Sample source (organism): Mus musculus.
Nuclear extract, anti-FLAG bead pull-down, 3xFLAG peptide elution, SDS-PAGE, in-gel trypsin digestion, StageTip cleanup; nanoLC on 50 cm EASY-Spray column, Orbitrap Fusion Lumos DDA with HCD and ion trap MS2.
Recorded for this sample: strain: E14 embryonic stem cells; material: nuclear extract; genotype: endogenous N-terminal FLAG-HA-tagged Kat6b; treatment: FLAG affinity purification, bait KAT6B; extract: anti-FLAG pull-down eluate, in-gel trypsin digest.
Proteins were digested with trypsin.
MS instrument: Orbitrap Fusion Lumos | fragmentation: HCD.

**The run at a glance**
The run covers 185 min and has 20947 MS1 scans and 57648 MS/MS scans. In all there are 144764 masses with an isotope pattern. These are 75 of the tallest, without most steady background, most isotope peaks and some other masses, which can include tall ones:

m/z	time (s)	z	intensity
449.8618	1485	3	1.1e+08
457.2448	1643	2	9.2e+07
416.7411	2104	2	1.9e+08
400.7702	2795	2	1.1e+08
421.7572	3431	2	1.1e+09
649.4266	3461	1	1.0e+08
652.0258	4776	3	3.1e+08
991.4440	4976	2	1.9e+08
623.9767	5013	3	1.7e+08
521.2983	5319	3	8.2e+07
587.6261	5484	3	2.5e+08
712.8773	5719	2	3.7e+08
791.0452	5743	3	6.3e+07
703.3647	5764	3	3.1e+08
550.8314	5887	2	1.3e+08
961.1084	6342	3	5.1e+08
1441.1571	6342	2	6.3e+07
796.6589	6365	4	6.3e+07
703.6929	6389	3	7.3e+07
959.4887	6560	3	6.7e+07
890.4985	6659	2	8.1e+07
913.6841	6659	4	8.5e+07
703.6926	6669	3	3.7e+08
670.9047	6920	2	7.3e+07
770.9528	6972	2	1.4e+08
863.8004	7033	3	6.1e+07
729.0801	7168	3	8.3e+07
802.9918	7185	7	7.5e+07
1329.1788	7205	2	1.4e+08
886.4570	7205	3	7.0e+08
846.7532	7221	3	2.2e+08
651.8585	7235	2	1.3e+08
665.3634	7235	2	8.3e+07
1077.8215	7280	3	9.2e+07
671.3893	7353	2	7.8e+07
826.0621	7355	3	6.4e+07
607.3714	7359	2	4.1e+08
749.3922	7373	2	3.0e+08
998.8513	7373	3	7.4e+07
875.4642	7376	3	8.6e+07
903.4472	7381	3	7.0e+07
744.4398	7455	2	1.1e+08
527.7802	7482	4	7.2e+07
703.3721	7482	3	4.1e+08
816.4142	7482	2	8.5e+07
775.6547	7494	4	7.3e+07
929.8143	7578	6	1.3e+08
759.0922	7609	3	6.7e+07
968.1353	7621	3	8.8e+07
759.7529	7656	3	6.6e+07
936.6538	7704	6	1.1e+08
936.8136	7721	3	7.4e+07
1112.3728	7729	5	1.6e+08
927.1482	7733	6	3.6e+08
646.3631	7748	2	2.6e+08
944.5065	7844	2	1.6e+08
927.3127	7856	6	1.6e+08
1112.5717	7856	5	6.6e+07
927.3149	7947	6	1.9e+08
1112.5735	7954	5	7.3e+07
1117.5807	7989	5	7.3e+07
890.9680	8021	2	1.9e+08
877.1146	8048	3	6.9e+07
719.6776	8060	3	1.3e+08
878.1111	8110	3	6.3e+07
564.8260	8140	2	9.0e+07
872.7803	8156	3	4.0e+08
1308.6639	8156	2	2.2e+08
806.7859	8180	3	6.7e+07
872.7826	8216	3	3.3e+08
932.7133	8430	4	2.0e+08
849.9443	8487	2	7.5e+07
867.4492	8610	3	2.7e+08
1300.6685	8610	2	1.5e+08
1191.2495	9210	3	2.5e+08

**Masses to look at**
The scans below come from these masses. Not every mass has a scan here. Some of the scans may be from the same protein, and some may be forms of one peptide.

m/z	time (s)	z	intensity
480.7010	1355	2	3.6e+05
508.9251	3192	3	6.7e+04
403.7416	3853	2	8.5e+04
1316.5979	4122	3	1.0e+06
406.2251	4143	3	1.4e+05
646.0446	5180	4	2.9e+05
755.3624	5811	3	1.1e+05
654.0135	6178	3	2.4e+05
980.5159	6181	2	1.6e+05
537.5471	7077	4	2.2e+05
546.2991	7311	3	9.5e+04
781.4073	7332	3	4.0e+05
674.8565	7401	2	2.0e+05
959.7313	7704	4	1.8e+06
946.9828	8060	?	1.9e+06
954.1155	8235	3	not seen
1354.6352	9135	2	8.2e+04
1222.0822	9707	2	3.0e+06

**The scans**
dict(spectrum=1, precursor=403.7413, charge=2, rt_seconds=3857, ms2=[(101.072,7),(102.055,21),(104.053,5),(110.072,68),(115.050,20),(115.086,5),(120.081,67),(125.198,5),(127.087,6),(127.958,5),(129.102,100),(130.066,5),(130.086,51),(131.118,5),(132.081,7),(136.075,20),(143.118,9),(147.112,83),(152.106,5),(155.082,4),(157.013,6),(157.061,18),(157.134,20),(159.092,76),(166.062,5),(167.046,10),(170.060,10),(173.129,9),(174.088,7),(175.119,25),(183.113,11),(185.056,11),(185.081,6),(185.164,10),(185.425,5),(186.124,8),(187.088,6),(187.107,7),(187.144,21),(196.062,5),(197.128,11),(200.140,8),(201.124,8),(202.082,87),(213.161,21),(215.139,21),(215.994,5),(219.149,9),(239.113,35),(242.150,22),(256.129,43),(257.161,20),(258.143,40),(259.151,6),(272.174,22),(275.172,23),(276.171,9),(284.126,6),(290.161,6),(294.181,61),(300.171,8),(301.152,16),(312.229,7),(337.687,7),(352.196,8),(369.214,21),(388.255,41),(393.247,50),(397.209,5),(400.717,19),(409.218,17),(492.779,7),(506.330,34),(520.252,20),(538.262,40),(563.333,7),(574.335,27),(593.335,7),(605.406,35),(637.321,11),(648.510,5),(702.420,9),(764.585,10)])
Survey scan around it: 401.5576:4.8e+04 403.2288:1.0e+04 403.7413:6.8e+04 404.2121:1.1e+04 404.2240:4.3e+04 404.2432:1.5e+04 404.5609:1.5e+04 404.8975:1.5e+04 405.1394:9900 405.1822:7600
Possible peptides:
- SNVLVFK (prob. 99%)
From: Heat shock 70 kDa protein 14 (Hspa14, Q99M31)
Annotation: 147.112 y1 | 294.181 y2 | 393.247 y3 | 506.330 y4 | 605.406 y5 | 202.082 b2 | 301.152 b3 | 129.102 y1-H2O | 130.086 y1-NH3 | 276.171 y2-H2O | 702.420 y6-NH3 | 185.056 b2-NH3 | 284.126 b3-NH3 | 397.209 b4-NH3 | 174.088 a2 | 312.229 internal VLV | 120.081 F immonium

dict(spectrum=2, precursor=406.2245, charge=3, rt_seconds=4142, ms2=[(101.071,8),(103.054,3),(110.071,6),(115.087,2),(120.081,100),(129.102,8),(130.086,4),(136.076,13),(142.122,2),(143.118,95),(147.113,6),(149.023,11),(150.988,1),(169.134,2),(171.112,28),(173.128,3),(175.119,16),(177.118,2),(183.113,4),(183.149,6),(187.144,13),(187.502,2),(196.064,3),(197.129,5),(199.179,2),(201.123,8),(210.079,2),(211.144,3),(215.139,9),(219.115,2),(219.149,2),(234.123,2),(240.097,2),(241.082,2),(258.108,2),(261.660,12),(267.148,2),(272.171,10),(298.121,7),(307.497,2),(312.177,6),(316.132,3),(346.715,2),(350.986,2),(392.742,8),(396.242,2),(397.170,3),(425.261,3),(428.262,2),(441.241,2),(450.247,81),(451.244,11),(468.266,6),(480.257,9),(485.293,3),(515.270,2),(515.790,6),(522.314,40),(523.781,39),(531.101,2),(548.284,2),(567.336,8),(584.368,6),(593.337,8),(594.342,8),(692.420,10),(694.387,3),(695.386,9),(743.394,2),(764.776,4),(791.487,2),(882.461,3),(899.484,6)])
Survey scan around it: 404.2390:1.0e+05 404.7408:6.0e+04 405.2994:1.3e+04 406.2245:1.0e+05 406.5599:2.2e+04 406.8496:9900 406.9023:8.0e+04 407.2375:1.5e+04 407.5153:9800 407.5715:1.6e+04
Possible peptides:
- AVFPSMVGRPR (prob. 99%)
From: Beta-actin-like protein 2 (Actbl2, Q8BFZ3)
Annotation: 175.119 y1 | 272.171 y2 | 485.293 y4 | 584.368 y5 | 899.484 y8 | 450.247 y8(2+) | 523.781 y9(2+) | 171.112 b2 | 468.266 y4-NH3 | 567.336 y5-NH3 | 882.461 y8-NH3 | 441.241 y8-H2O(2+) | 515.270 y9-NH3(2+) | 143.118 a2 | 298.121 internal PSM-H2O | 316.132 internal PSM | 120.081 F immonium

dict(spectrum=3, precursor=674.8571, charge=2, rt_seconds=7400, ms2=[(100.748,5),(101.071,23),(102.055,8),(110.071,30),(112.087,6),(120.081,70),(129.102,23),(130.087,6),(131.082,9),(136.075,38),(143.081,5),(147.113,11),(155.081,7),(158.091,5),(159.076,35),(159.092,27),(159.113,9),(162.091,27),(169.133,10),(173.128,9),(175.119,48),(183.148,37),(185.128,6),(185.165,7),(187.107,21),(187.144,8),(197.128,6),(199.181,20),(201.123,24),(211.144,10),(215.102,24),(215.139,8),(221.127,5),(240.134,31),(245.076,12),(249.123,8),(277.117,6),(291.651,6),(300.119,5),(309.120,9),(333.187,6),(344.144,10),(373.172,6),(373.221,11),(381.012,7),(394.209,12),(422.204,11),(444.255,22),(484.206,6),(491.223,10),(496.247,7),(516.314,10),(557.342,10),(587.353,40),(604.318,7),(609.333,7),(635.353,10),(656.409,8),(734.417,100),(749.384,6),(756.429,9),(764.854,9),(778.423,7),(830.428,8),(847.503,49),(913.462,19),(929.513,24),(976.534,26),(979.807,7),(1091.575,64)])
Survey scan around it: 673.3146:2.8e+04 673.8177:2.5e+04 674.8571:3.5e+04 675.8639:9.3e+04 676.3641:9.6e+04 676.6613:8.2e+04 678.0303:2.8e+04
Possible peptides:
- ASVDELFAEIVR (prob. 99%)
From: Ras-related protein Rap-2b (Rap2b, P61226)
Annotation: 175.119 y1 | 516.314 y4 | 587.353 y5 | 734.417 y6 | 847.503 y7 | 1091.575 y9 | 159.076 b2 | 373.172 b4 | 158.091 y1-NH3 | 240.134 b3-H2O | 484.206 b5-H2O | 131.082 a2 | 159.113 internal SV-CO | 187.107 internal SV | 215.102 internal VD | 245.076 internal DE | 344.144 internal VDE | 102.055 E immonium | 112.087 R-NH3 immonium | 120.081 F immonium

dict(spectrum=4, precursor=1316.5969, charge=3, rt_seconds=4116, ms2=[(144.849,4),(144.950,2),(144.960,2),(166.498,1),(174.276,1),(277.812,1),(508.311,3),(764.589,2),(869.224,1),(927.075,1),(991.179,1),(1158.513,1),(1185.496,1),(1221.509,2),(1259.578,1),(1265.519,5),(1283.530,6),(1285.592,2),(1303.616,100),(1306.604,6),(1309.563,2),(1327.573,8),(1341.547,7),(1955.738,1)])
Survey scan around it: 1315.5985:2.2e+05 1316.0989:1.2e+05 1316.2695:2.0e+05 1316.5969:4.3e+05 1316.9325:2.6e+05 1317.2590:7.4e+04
Possible peptides: none found

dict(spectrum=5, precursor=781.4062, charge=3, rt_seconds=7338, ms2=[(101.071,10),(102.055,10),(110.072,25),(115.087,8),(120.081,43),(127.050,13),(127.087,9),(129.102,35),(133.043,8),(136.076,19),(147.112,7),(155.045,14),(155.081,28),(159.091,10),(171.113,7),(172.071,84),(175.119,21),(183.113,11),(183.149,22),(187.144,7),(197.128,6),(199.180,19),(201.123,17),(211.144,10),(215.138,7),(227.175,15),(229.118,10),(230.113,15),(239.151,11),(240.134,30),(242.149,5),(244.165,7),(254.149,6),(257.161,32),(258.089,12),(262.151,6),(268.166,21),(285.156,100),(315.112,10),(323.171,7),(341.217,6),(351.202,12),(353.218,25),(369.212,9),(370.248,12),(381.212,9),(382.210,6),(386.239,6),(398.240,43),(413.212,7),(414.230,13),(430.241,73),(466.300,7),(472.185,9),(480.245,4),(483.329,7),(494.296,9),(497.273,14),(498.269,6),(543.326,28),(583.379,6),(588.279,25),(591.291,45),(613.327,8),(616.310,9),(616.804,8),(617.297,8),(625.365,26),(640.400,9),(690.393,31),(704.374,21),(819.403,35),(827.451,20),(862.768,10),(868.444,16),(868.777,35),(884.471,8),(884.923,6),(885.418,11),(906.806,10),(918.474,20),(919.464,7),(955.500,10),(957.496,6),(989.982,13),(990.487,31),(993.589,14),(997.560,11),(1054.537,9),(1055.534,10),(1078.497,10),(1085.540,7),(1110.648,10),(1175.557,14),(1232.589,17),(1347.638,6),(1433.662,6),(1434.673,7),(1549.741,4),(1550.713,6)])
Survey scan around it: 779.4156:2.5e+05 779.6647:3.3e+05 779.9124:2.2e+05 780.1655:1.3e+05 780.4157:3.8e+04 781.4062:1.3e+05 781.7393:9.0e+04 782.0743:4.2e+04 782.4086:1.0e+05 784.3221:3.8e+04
Possible peptides:
- EVEGLKDLLLGPC[+57.0215]VDLPMTSR (prob. 99%)
From: Rho guanine nucleotide exchange factor 2 (Arhgef2, Q60875)
Annotation: 175.119 y1 | 262.151 y2 | 591.291 y5 | 704.374 y6 | 819.403 y7 | 918.474 y8 | 1078.497 y9 | 1175.557 y10 | 588.279 y10(2+) | 1232.589 y11 | 229.118 b2 | 884.471 b8 | 997.560 b9 | 1110.648 b10 | 955.500 y17-H2O(2+) | 102.055 a1 | 201.123 a2 | 133.043 C(cam) immonium

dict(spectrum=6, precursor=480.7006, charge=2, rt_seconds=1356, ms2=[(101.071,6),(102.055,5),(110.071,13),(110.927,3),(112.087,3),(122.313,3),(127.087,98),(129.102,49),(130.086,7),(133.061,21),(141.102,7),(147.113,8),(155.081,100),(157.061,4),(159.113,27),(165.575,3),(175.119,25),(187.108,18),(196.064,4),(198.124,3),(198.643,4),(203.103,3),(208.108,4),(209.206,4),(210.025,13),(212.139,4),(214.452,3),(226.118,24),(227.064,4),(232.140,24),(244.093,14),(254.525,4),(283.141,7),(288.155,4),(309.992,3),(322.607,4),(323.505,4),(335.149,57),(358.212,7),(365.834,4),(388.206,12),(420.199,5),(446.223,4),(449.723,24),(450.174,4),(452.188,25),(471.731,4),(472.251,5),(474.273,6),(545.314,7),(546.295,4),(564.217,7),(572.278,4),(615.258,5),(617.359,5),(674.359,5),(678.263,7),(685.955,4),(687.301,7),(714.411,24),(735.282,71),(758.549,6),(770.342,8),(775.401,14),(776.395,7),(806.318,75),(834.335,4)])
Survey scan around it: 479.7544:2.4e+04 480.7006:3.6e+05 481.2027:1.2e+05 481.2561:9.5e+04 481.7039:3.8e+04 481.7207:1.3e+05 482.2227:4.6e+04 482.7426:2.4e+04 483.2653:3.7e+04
Possible peptides:
- GPAGNNDC[+57.0215]R (prob. 99%)
From: Serine/arginine-rich splicing factor 1 (Srsf1, Q6PDM2)
Annotation: 175.119 y1 | 335.149 y2 | 450.174 y3 | 564.217 y4 | 678.263 y5 | 735.282 y6 | 806.318 y7 | 452.188 y8(2+) | 155.081 b2 | 226.118 b3 | 283.141 b4 | 208.108 b3-H2O | 127.087 a2 | 198.124 a3 | 112.087 R-NH3 immonium
Probably mixed in: SVTEAGNRK (2+), giving 147.113 y1 | 187.108 b2 | 288.155 b3 | 545.314 y5 | 674.359 y6 | 775.401 y7

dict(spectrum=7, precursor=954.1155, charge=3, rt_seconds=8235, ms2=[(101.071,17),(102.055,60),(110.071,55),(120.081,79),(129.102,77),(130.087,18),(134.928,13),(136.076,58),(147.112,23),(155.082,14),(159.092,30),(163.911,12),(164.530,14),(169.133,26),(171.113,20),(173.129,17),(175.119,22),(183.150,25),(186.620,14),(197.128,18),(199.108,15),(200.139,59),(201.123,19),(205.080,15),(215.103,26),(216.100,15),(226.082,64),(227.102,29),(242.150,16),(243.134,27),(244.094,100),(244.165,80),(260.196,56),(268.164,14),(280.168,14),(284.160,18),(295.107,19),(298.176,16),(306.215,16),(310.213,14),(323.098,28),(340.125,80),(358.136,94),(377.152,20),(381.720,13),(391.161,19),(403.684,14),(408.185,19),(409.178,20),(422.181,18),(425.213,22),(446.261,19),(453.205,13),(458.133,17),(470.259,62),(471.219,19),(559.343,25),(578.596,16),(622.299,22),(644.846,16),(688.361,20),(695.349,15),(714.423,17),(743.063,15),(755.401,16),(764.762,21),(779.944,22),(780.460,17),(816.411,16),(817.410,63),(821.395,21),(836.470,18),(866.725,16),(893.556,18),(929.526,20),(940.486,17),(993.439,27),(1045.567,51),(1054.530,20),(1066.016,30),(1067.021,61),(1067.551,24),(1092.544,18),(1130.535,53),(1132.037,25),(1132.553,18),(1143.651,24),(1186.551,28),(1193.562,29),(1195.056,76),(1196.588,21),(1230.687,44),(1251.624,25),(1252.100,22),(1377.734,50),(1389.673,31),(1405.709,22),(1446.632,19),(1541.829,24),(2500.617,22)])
Possible peptides:
- ENNIEEC[+57.0215]GLEMYFSVDKEILGEIK with an M+1 precursor (prob. 90%)
From: E3 ubiquitin-protein ligase Itchy (Itch, Q8C863)
Annotation: 147.112 y1 | 260.196 y2 | 446.261 y4 | 559.343 y5 | 1143.651 y10 | 1230.687 y11 | 1066.016 y18(2+) | 1130.535 y19(2+) | 1195.056 y20(2+) | 1251.624 y21(2+) | 244.094 b2 | 358.136 b3 | 471.219 b4 | 129.102 y1-H2O | 130.087 y1-NH3 | 1186.551 y20-NH3(2+) | 226.082 b2-H2O | 340.125 b3-H2O | 453.205 b4-H2O | 102.055 a1 | 216.100 a2 | 120.081 F immonium | 136.076 Y immonium

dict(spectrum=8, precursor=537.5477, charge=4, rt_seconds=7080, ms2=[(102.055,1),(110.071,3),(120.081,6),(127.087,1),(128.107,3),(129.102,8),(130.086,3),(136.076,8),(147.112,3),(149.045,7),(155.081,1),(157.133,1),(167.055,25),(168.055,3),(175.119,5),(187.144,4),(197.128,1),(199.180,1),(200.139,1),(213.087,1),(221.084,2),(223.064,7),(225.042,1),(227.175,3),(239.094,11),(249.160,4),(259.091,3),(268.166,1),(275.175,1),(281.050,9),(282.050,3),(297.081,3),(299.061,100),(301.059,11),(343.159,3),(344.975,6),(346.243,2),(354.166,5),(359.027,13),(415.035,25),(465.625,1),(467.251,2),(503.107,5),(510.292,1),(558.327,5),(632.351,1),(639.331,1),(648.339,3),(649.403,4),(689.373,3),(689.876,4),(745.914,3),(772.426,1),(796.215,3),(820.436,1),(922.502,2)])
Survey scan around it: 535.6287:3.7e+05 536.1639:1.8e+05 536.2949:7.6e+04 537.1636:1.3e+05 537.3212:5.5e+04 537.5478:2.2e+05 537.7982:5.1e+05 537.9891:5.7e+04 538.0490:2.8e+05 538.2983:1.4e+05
Possible peptides:
- EEILATLNDLIHNIPDAKK (prob. 90%)
From: Cytoskeleton-associated protein 2 (Ckap2, Q3V1H1)
Annotation: 147.112 y1 | 346.243 y3 | 558.327 y5 | 922.502 y8 | 632.351 y11(2+) | 689.373 y12(2+) | 745.914 y13(2+) | 259.091 b2 | 129.102 y1-H2O | 130.086 y1-NH3 | 354.166 b3-H2O | 467.251 b4-H2O | 639.331 b6-H2O | 102.055 a1 | 110.071 H immonium | 689.876 y12(2+) M+1

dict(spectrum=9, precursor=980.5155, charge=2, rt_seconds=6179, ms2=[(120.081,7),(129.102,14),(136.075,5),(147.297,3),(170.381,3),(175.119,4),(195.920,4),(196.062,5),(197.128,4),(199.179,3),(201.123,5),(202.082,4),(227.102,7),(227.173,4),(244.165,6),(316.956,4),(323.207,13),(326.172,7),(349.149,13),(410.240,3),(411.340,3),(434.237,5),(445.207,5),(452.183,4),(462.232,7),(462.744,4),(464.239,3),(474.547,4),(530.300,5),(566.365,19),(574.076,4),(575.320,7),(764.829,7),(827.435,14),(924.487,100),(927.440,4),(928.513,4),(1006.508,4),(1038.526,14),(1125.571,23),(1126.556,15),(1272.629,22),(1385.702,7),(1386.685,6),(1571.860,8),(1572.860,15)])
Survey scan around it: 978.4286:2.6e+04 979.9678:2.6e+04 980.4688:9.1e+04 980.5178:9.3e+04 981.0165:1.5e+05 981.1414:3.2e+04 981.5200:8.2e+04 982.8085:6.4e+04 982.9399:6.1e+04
Possible peptides:
- LISNFLFSNPPPAQTSAR (prob. 99%)
From: UBX domain-containing protein 4 (Ubxn4, Q8VCH8)
Annotation: 175.119 y1 | 434.237 y4 | 827.435 y8 | 924.487 y9 | 462.744 y9(2+) | 1038.526 y10 | 1125.571 y11 | 1272.629 y12 | 1385.702 y13 | 227.173 b2 | 575.320 b5 | 410.240 b4-H2O | 199.179 a2 | 201.123 internal IS | 202.082 internal SN | 349.149 internal SNF | 462.232 internal ISNF | 120.081 F immonium

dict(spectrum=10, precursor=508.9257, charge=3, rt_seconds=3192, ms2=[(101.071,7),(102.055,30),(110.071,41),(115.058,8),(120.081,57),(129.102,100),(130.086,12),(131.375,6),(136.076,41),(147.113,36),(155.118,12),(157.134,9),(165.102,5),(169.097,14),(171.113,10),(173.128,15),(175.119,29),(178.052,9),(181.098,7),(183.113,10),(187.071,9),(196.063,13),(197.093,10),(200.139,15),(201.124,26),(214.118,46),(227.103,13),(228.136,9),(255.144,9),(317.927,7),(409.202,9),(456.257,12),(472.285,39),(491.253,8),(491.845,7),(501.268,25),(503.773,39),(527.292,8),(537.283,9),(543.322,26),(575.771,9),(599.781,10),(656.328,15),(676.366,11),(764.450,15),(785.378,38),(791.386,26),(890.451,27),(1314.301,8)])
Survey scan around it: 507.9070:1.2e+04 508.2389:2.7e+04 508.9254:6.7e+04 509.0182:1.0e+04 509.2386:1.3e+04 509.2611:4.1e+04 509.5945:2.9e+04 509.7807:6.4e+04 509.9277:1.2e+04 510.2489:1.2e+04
Possible peptides:
- VNLGENIEEAHATK (prob. 99%)
From: Cytoskeleton-associated protein 2 (Ckap2, Q3V1H1)
Annotation: 147.113 y1 | 456.257 y4 | 527.292 y5 | 656.328 y6 | 785.378 y7 | 599.781 y11(2+) | 214.118 b2 | 129.102 y1-H2O | 130.086 y1-NH3 | 255.144 y5-H2O(2+) | 197.093 b2-NH3 | 102.055 E immonium | 110.071 H immonium

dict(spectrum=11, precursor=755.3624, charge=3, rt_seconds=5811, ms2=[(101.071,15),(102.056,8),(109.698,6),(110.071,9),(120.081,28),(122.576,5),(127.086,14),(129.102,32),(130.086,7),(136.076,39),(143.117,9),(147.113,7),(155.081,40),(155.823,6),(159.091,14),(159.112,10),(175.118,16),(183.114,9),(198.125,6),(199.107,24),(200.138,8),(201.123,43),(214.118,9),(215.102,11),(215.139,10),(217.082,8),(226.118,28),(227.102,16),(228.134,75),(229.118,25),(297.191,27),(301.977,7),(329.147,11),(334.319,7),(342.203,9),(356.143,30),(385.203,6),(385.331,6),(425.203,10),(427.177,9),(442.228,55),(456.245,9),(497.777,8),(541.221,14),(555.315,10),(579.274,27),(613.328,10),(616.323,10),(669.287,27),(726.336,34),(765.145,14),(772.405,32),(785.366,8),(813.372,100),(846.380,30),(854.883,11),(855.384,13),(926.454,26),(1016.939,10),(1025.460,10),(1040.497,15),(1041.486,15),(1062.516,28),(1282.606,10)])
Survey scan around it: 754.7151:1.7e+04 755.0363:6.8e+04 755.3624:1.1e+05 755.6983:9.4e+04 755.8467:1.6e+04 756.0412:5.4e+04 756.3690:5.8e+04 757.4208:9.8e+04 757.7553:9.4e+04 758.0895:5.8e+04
Possible peptides:
- INVDIPEEANQNLSFSSTER with an M+1 precursor (prob. 60%)
- INVDIPEEAN[+0.9840]QNLSFSSTER (prob. 20%)
- INVDIPEEANQN[+0.9840]LSFSSTER (prob. 10%)
- INVDIPEEANQ[+0.9840]NLSFSSTER (prob. 5%)
From: Leucine-rich repeat-containing protein 40 (Lrrc40, Q9CRC8)
Annotation (top candidate): 175.118 y1 | 579.274 y5 | 726.336 y6 | 813.372 y7 | 926.454 y8 | 1040.497 y9 | 1282.606 y11 | 854.883 y15(2+) | 228.134 b2 | 442.228 b4 | 555.315 b5 | 846.380 y15-NH3(2+) | 425.203 b4-NH3 | 200.138 a2 | 329.147 internal NVD | 356.143 internal PEE | 541.221 internal PEEAN | 101.071 Q immonium | 102.056 E immonium | 120.081 F immonium | 855.384 y15(2+) M+1

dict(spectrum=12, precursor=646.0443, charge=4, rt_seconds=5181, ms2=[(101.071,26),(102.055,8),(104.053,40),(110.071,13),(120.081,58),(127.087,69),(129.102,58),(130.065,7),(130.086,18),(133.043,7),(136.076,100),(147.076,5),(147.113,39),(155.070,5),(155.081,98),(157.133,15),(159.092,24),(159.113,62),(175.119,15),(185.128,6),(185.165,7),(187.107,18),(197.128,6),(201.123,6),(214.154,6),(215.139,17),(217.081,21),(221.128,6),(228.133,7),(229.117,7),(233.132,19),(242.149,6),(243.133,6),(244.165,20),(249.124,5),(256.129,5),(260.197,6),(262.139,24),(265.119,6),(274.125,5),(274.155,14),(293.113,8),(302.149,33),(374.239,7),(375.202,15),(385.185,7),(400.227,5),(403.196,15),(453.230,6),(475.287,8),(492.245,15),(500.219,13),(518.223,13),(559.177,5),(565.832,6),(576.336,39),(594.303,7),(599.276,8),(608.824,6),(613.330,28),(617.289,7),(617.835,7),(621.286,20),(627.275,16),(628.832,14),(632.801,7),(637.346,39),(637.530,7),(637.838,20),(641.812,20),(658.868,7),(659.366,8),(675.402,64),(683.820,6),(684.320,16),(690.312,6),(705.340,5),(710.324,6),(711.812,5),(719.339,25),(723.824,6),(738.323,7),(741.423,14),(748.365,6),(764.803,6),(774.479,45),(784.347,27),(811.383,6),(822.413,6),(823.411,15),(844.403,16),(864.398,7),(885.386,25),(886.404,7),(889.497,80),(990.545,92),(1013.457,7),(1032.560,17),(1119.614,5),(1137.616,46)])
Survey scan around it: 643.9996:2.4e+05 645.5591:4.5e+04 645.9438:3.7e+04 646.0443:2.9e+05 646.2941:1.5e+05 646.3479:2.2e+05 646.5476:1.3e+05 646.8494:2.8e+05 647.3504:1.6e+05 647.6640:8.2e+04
Possible peptides:
- C[+57.0215]KEYSDDKVQLAMQTYEMVDK (prob. 99%)
From: Inhibitor of growth protein 5 (Ing5, Q9D8Y8)
Annotation: 147.113 y1 | 262.139 y2 | 492.245 y4 | 621.286 y5 | 784.347 y6 | 885.386 y7 | 1013.457 y8 | 627.275 b10(2+) | 683.820 b11(2+) | 719.339 b12(2+) | 129.102 y1-H2O | 130.086 y1-NH3 | 302.149 y5-H2O(2+) | 599.276 y10-H2O(2+) | 710.324 b12-H2O(2+) | 133.043 a1 | 101.071 Q immonium | 102.055 E immonium | 104.053 M immonium | 136.076 Y immonium
Probably mixed in: GPFTDVVTTNLK (2+), giving 155.081 b2 | 260.197 y2 | 374.239 y3 | 403.196 b4 | 475.287 y4 | 518.223 b5 | 576.336 y5 | 617.289 b6 | 675.402 y6 | 889.497 y8 | 990.545 y9 | 1137.616 y10

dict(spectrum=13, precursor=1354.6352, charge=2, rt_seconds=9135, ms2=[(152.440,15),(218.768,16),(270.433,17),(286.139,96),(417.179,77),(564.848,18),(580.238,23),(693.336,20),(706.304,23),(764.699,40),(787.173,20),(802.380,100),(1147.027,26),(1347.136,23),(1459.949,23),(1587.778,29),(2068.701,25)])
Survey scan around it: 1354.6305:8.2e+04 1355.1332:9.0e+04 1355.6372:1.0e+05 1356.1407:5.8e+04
Possible peptides:
- [+42.0106]-ATAMYLEHYLDSIENLPC[+57.0215]ELQR (prob. 90%)
From: Inhibitor of growth protein 5 (Ing5, Q9D8Y8)
Annotation: 802.380 y6 | 286.139 b3 | 417.179 b4 | 580.238 b5 | 693.336 b6 | 1147.027 b19(2+)

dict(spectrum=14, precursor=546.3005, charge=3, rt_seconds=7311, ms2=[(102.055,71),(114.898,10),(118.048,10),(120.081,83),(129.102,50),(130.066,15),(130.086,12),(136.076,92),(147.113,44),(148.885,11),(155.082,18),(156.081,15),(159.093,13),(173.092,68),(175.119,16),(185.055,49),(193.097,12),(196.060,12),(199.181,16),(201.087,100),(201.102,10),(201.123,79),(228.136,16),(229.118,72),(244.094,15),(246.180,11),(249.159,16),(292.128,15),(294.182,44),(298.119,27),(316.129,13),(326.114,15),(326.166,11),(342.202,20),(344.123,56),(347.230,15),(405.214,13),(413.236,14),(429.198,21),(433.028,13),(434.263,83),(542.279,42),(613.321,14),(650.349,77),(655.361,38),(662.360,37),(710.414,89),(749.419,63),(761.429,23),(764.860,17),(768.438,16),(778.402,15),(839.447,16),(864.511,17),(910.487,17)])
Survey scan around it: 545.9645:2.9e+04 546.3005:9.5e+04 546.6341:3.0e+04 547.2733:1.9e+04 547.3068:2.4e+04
Possible peptides:
- AEIDILAAEYISTVK with an M+1 precursor (prob. 99%)
From: Inhibitor of growth protein 5 (Ing5, Q9D8Y8)
Annotation: 147.113 y1 | 246.180 y2 | 347.230 y3 | 434.263 y4 | 710.414 y6 | 839.447 y7 | 910.487 y8 | 201.087 b2 | 429.198 b4 | 542.279 b5 | 655.361 b6 | 129.102 y1-H2O | 130.086 y1-NH3 | 173.092 a2 | 342.202 internal IDI | 413.236 internal DILA | 102.055 E immonium | 136.076 Y immonium

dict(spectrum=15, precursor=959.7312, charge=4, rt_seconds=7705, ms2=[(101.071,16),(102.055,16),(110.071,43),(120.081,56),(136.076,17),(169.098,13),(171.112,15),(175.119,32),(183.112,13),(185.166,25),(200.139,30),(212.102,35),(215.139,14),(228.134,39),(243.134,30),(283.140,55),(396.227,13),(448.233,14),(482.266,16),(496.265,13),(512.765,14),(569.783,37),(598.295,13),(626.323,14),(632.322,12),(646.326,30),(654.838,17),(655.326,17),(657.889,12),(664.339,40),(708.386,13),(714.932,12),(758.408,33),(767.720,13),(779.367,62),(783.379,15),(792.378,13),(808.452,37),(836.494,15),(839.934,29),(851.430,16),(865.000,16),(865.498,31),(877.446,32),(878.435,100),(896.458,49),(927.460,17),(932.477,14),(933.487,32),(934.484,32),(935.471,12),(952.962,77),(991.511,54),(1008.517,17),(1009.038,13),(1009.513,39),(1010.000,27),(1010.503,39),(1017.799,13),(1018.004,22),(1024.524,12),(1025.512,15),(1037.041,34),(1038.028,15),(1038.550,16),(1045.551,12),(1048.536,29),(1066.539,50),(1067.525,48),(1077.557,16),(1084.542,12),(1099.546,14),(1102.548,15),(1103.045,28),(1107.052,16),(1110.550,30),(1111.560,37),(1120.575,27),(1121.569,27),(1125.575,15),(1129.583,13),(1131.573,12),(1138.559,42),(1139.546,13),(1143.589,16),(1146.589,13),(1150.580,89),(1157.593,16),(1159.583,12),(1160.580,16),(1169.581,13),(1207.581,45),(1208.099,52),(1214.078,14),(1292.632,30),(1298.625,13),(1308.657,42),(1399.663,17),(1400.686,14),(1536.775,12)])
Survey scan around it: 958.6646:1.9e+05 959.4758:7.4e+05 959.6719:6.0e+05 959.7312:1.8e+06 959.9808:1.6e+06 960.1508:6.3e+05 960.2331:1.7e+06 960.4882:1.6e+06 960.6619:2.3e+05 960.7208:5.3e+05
Possible peptides:
- FQEHLQLQNLGIN[+0.9840]PANIGFSTLTMESDKFIC[+57.0215]IR (prob. 80%)
- FQEHLQLQNLGINPANIGFSTLTMESDKFIC[+57.0215]IR with an M+1 precursor (prob. 15%)
From: Clathrin heavy chain 1 (Cltc, Q68FD5)
Annotation (top candidate): 175.119 y1 | 448.233 y3 | 708.386 y5 | 836.494 y6 | 1038.550 y8 | 1298.625 y10 | 1399.663 y11 | 952.962 y16(2+) | 1009.513 y17(2+) | 1066.539 y18(2+) | 1150.580 y20(2+) | 1208.099 y21(2+) | 655.326 b5 | 783.379 b6 | 896.458 b7 | 1024.524 b8 | 512.765 b8(2+) | 1138.559 b9 | 569.783 b9(2+) | 626.323 b10(2+) | 1308.657 b11 | 654.838 b11(2+) | 1536.775 b13 | 933.487 y7-H2O | 934.484 y7-NH3 | 878.435 b7-H2O | 1120.575 b9-H2O | 646.326 b11-NH3(2+) | 1103.045 b20-H2O(2+) | 169.098 internal PA | 171.112 internal LG | 200.139 internal NL-CO | 215.139 internal TL | 228.134 internal NL | 283.140 internal PAN | 396.227 internal PANI | 101.071 Q immonium | 102.055 E immonium | 110.071 H immonium | 120.081 F immonium | 1121.569 b9-H2O M+1

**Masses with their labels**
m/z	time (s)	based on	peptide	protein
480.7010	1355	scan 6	GPAGNNDC[+57.0215]R	Srsf1
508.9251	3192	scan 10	VNLGENIEEAHATK	Ckap2
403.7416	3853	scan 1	SNVLVFK	Hspa14
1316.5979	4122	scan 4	unknown	-
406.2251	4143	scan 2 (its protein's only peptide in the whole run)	AVFPSMVGRPR	Actbl2 (rests on one peptide)
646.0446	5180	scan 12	C[+57.0215]KEYSDDKVQLAMQTYEMVDK	Ing5
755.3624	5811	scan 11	INVDIPEEANQNLSFSSTER with an M+1 precursor (uncertain)	Lrrc40
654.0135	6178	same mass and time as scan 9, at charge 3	LISNFLFSNPPPAQTSAR	Ubxn4
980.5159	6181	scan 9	LISNFLFSNPPPAQTSAR	Ubxn4
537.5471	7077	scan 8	EEILATLNDLIHNIPDAKK	Ckap2
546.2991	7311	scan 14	AEIDILAAEYISTVK with an M+1 precursor	Ing5
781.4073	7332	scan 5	EVEGLKDLLLGPC[+57.0215]VDLPMTSR	Arhgef2
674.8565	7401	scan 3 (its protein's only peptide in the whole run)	ASVDELFAEIVR	Rap2b (rests on one peptide)
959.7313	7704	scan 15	FQEHLQLQNLGIN[+0.9840]PANIGFSTLTMESDKFIC[+57.0215]IR (uncertain)	Cltc
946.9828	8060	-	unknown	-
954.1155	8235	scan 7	ENNIEEC[+57.0215]GLEMYFSVDKEILGEIK with an M+1 precursor	Itch
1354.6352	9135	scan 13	[+42.0106]-ATAMYLEHYLDSIENLPC[+57.0215]ELQR	Ing5
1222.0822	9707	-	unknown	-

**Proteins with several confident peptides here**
- Scans 8 and 10: 2 peptides of Cytoskeleton-associated protein 2 (Ckap2, Q3V1H1). These scans cover residues 430-448 and 503-516 of its 664 residues.
- Scans 12, 13 and 14: 3 peptides of Inhibitor of growth protein 5 (Ing5, Q9D8Y8). These scans cover residues 2-23, 40-54 and 75-95 of its 240 residues.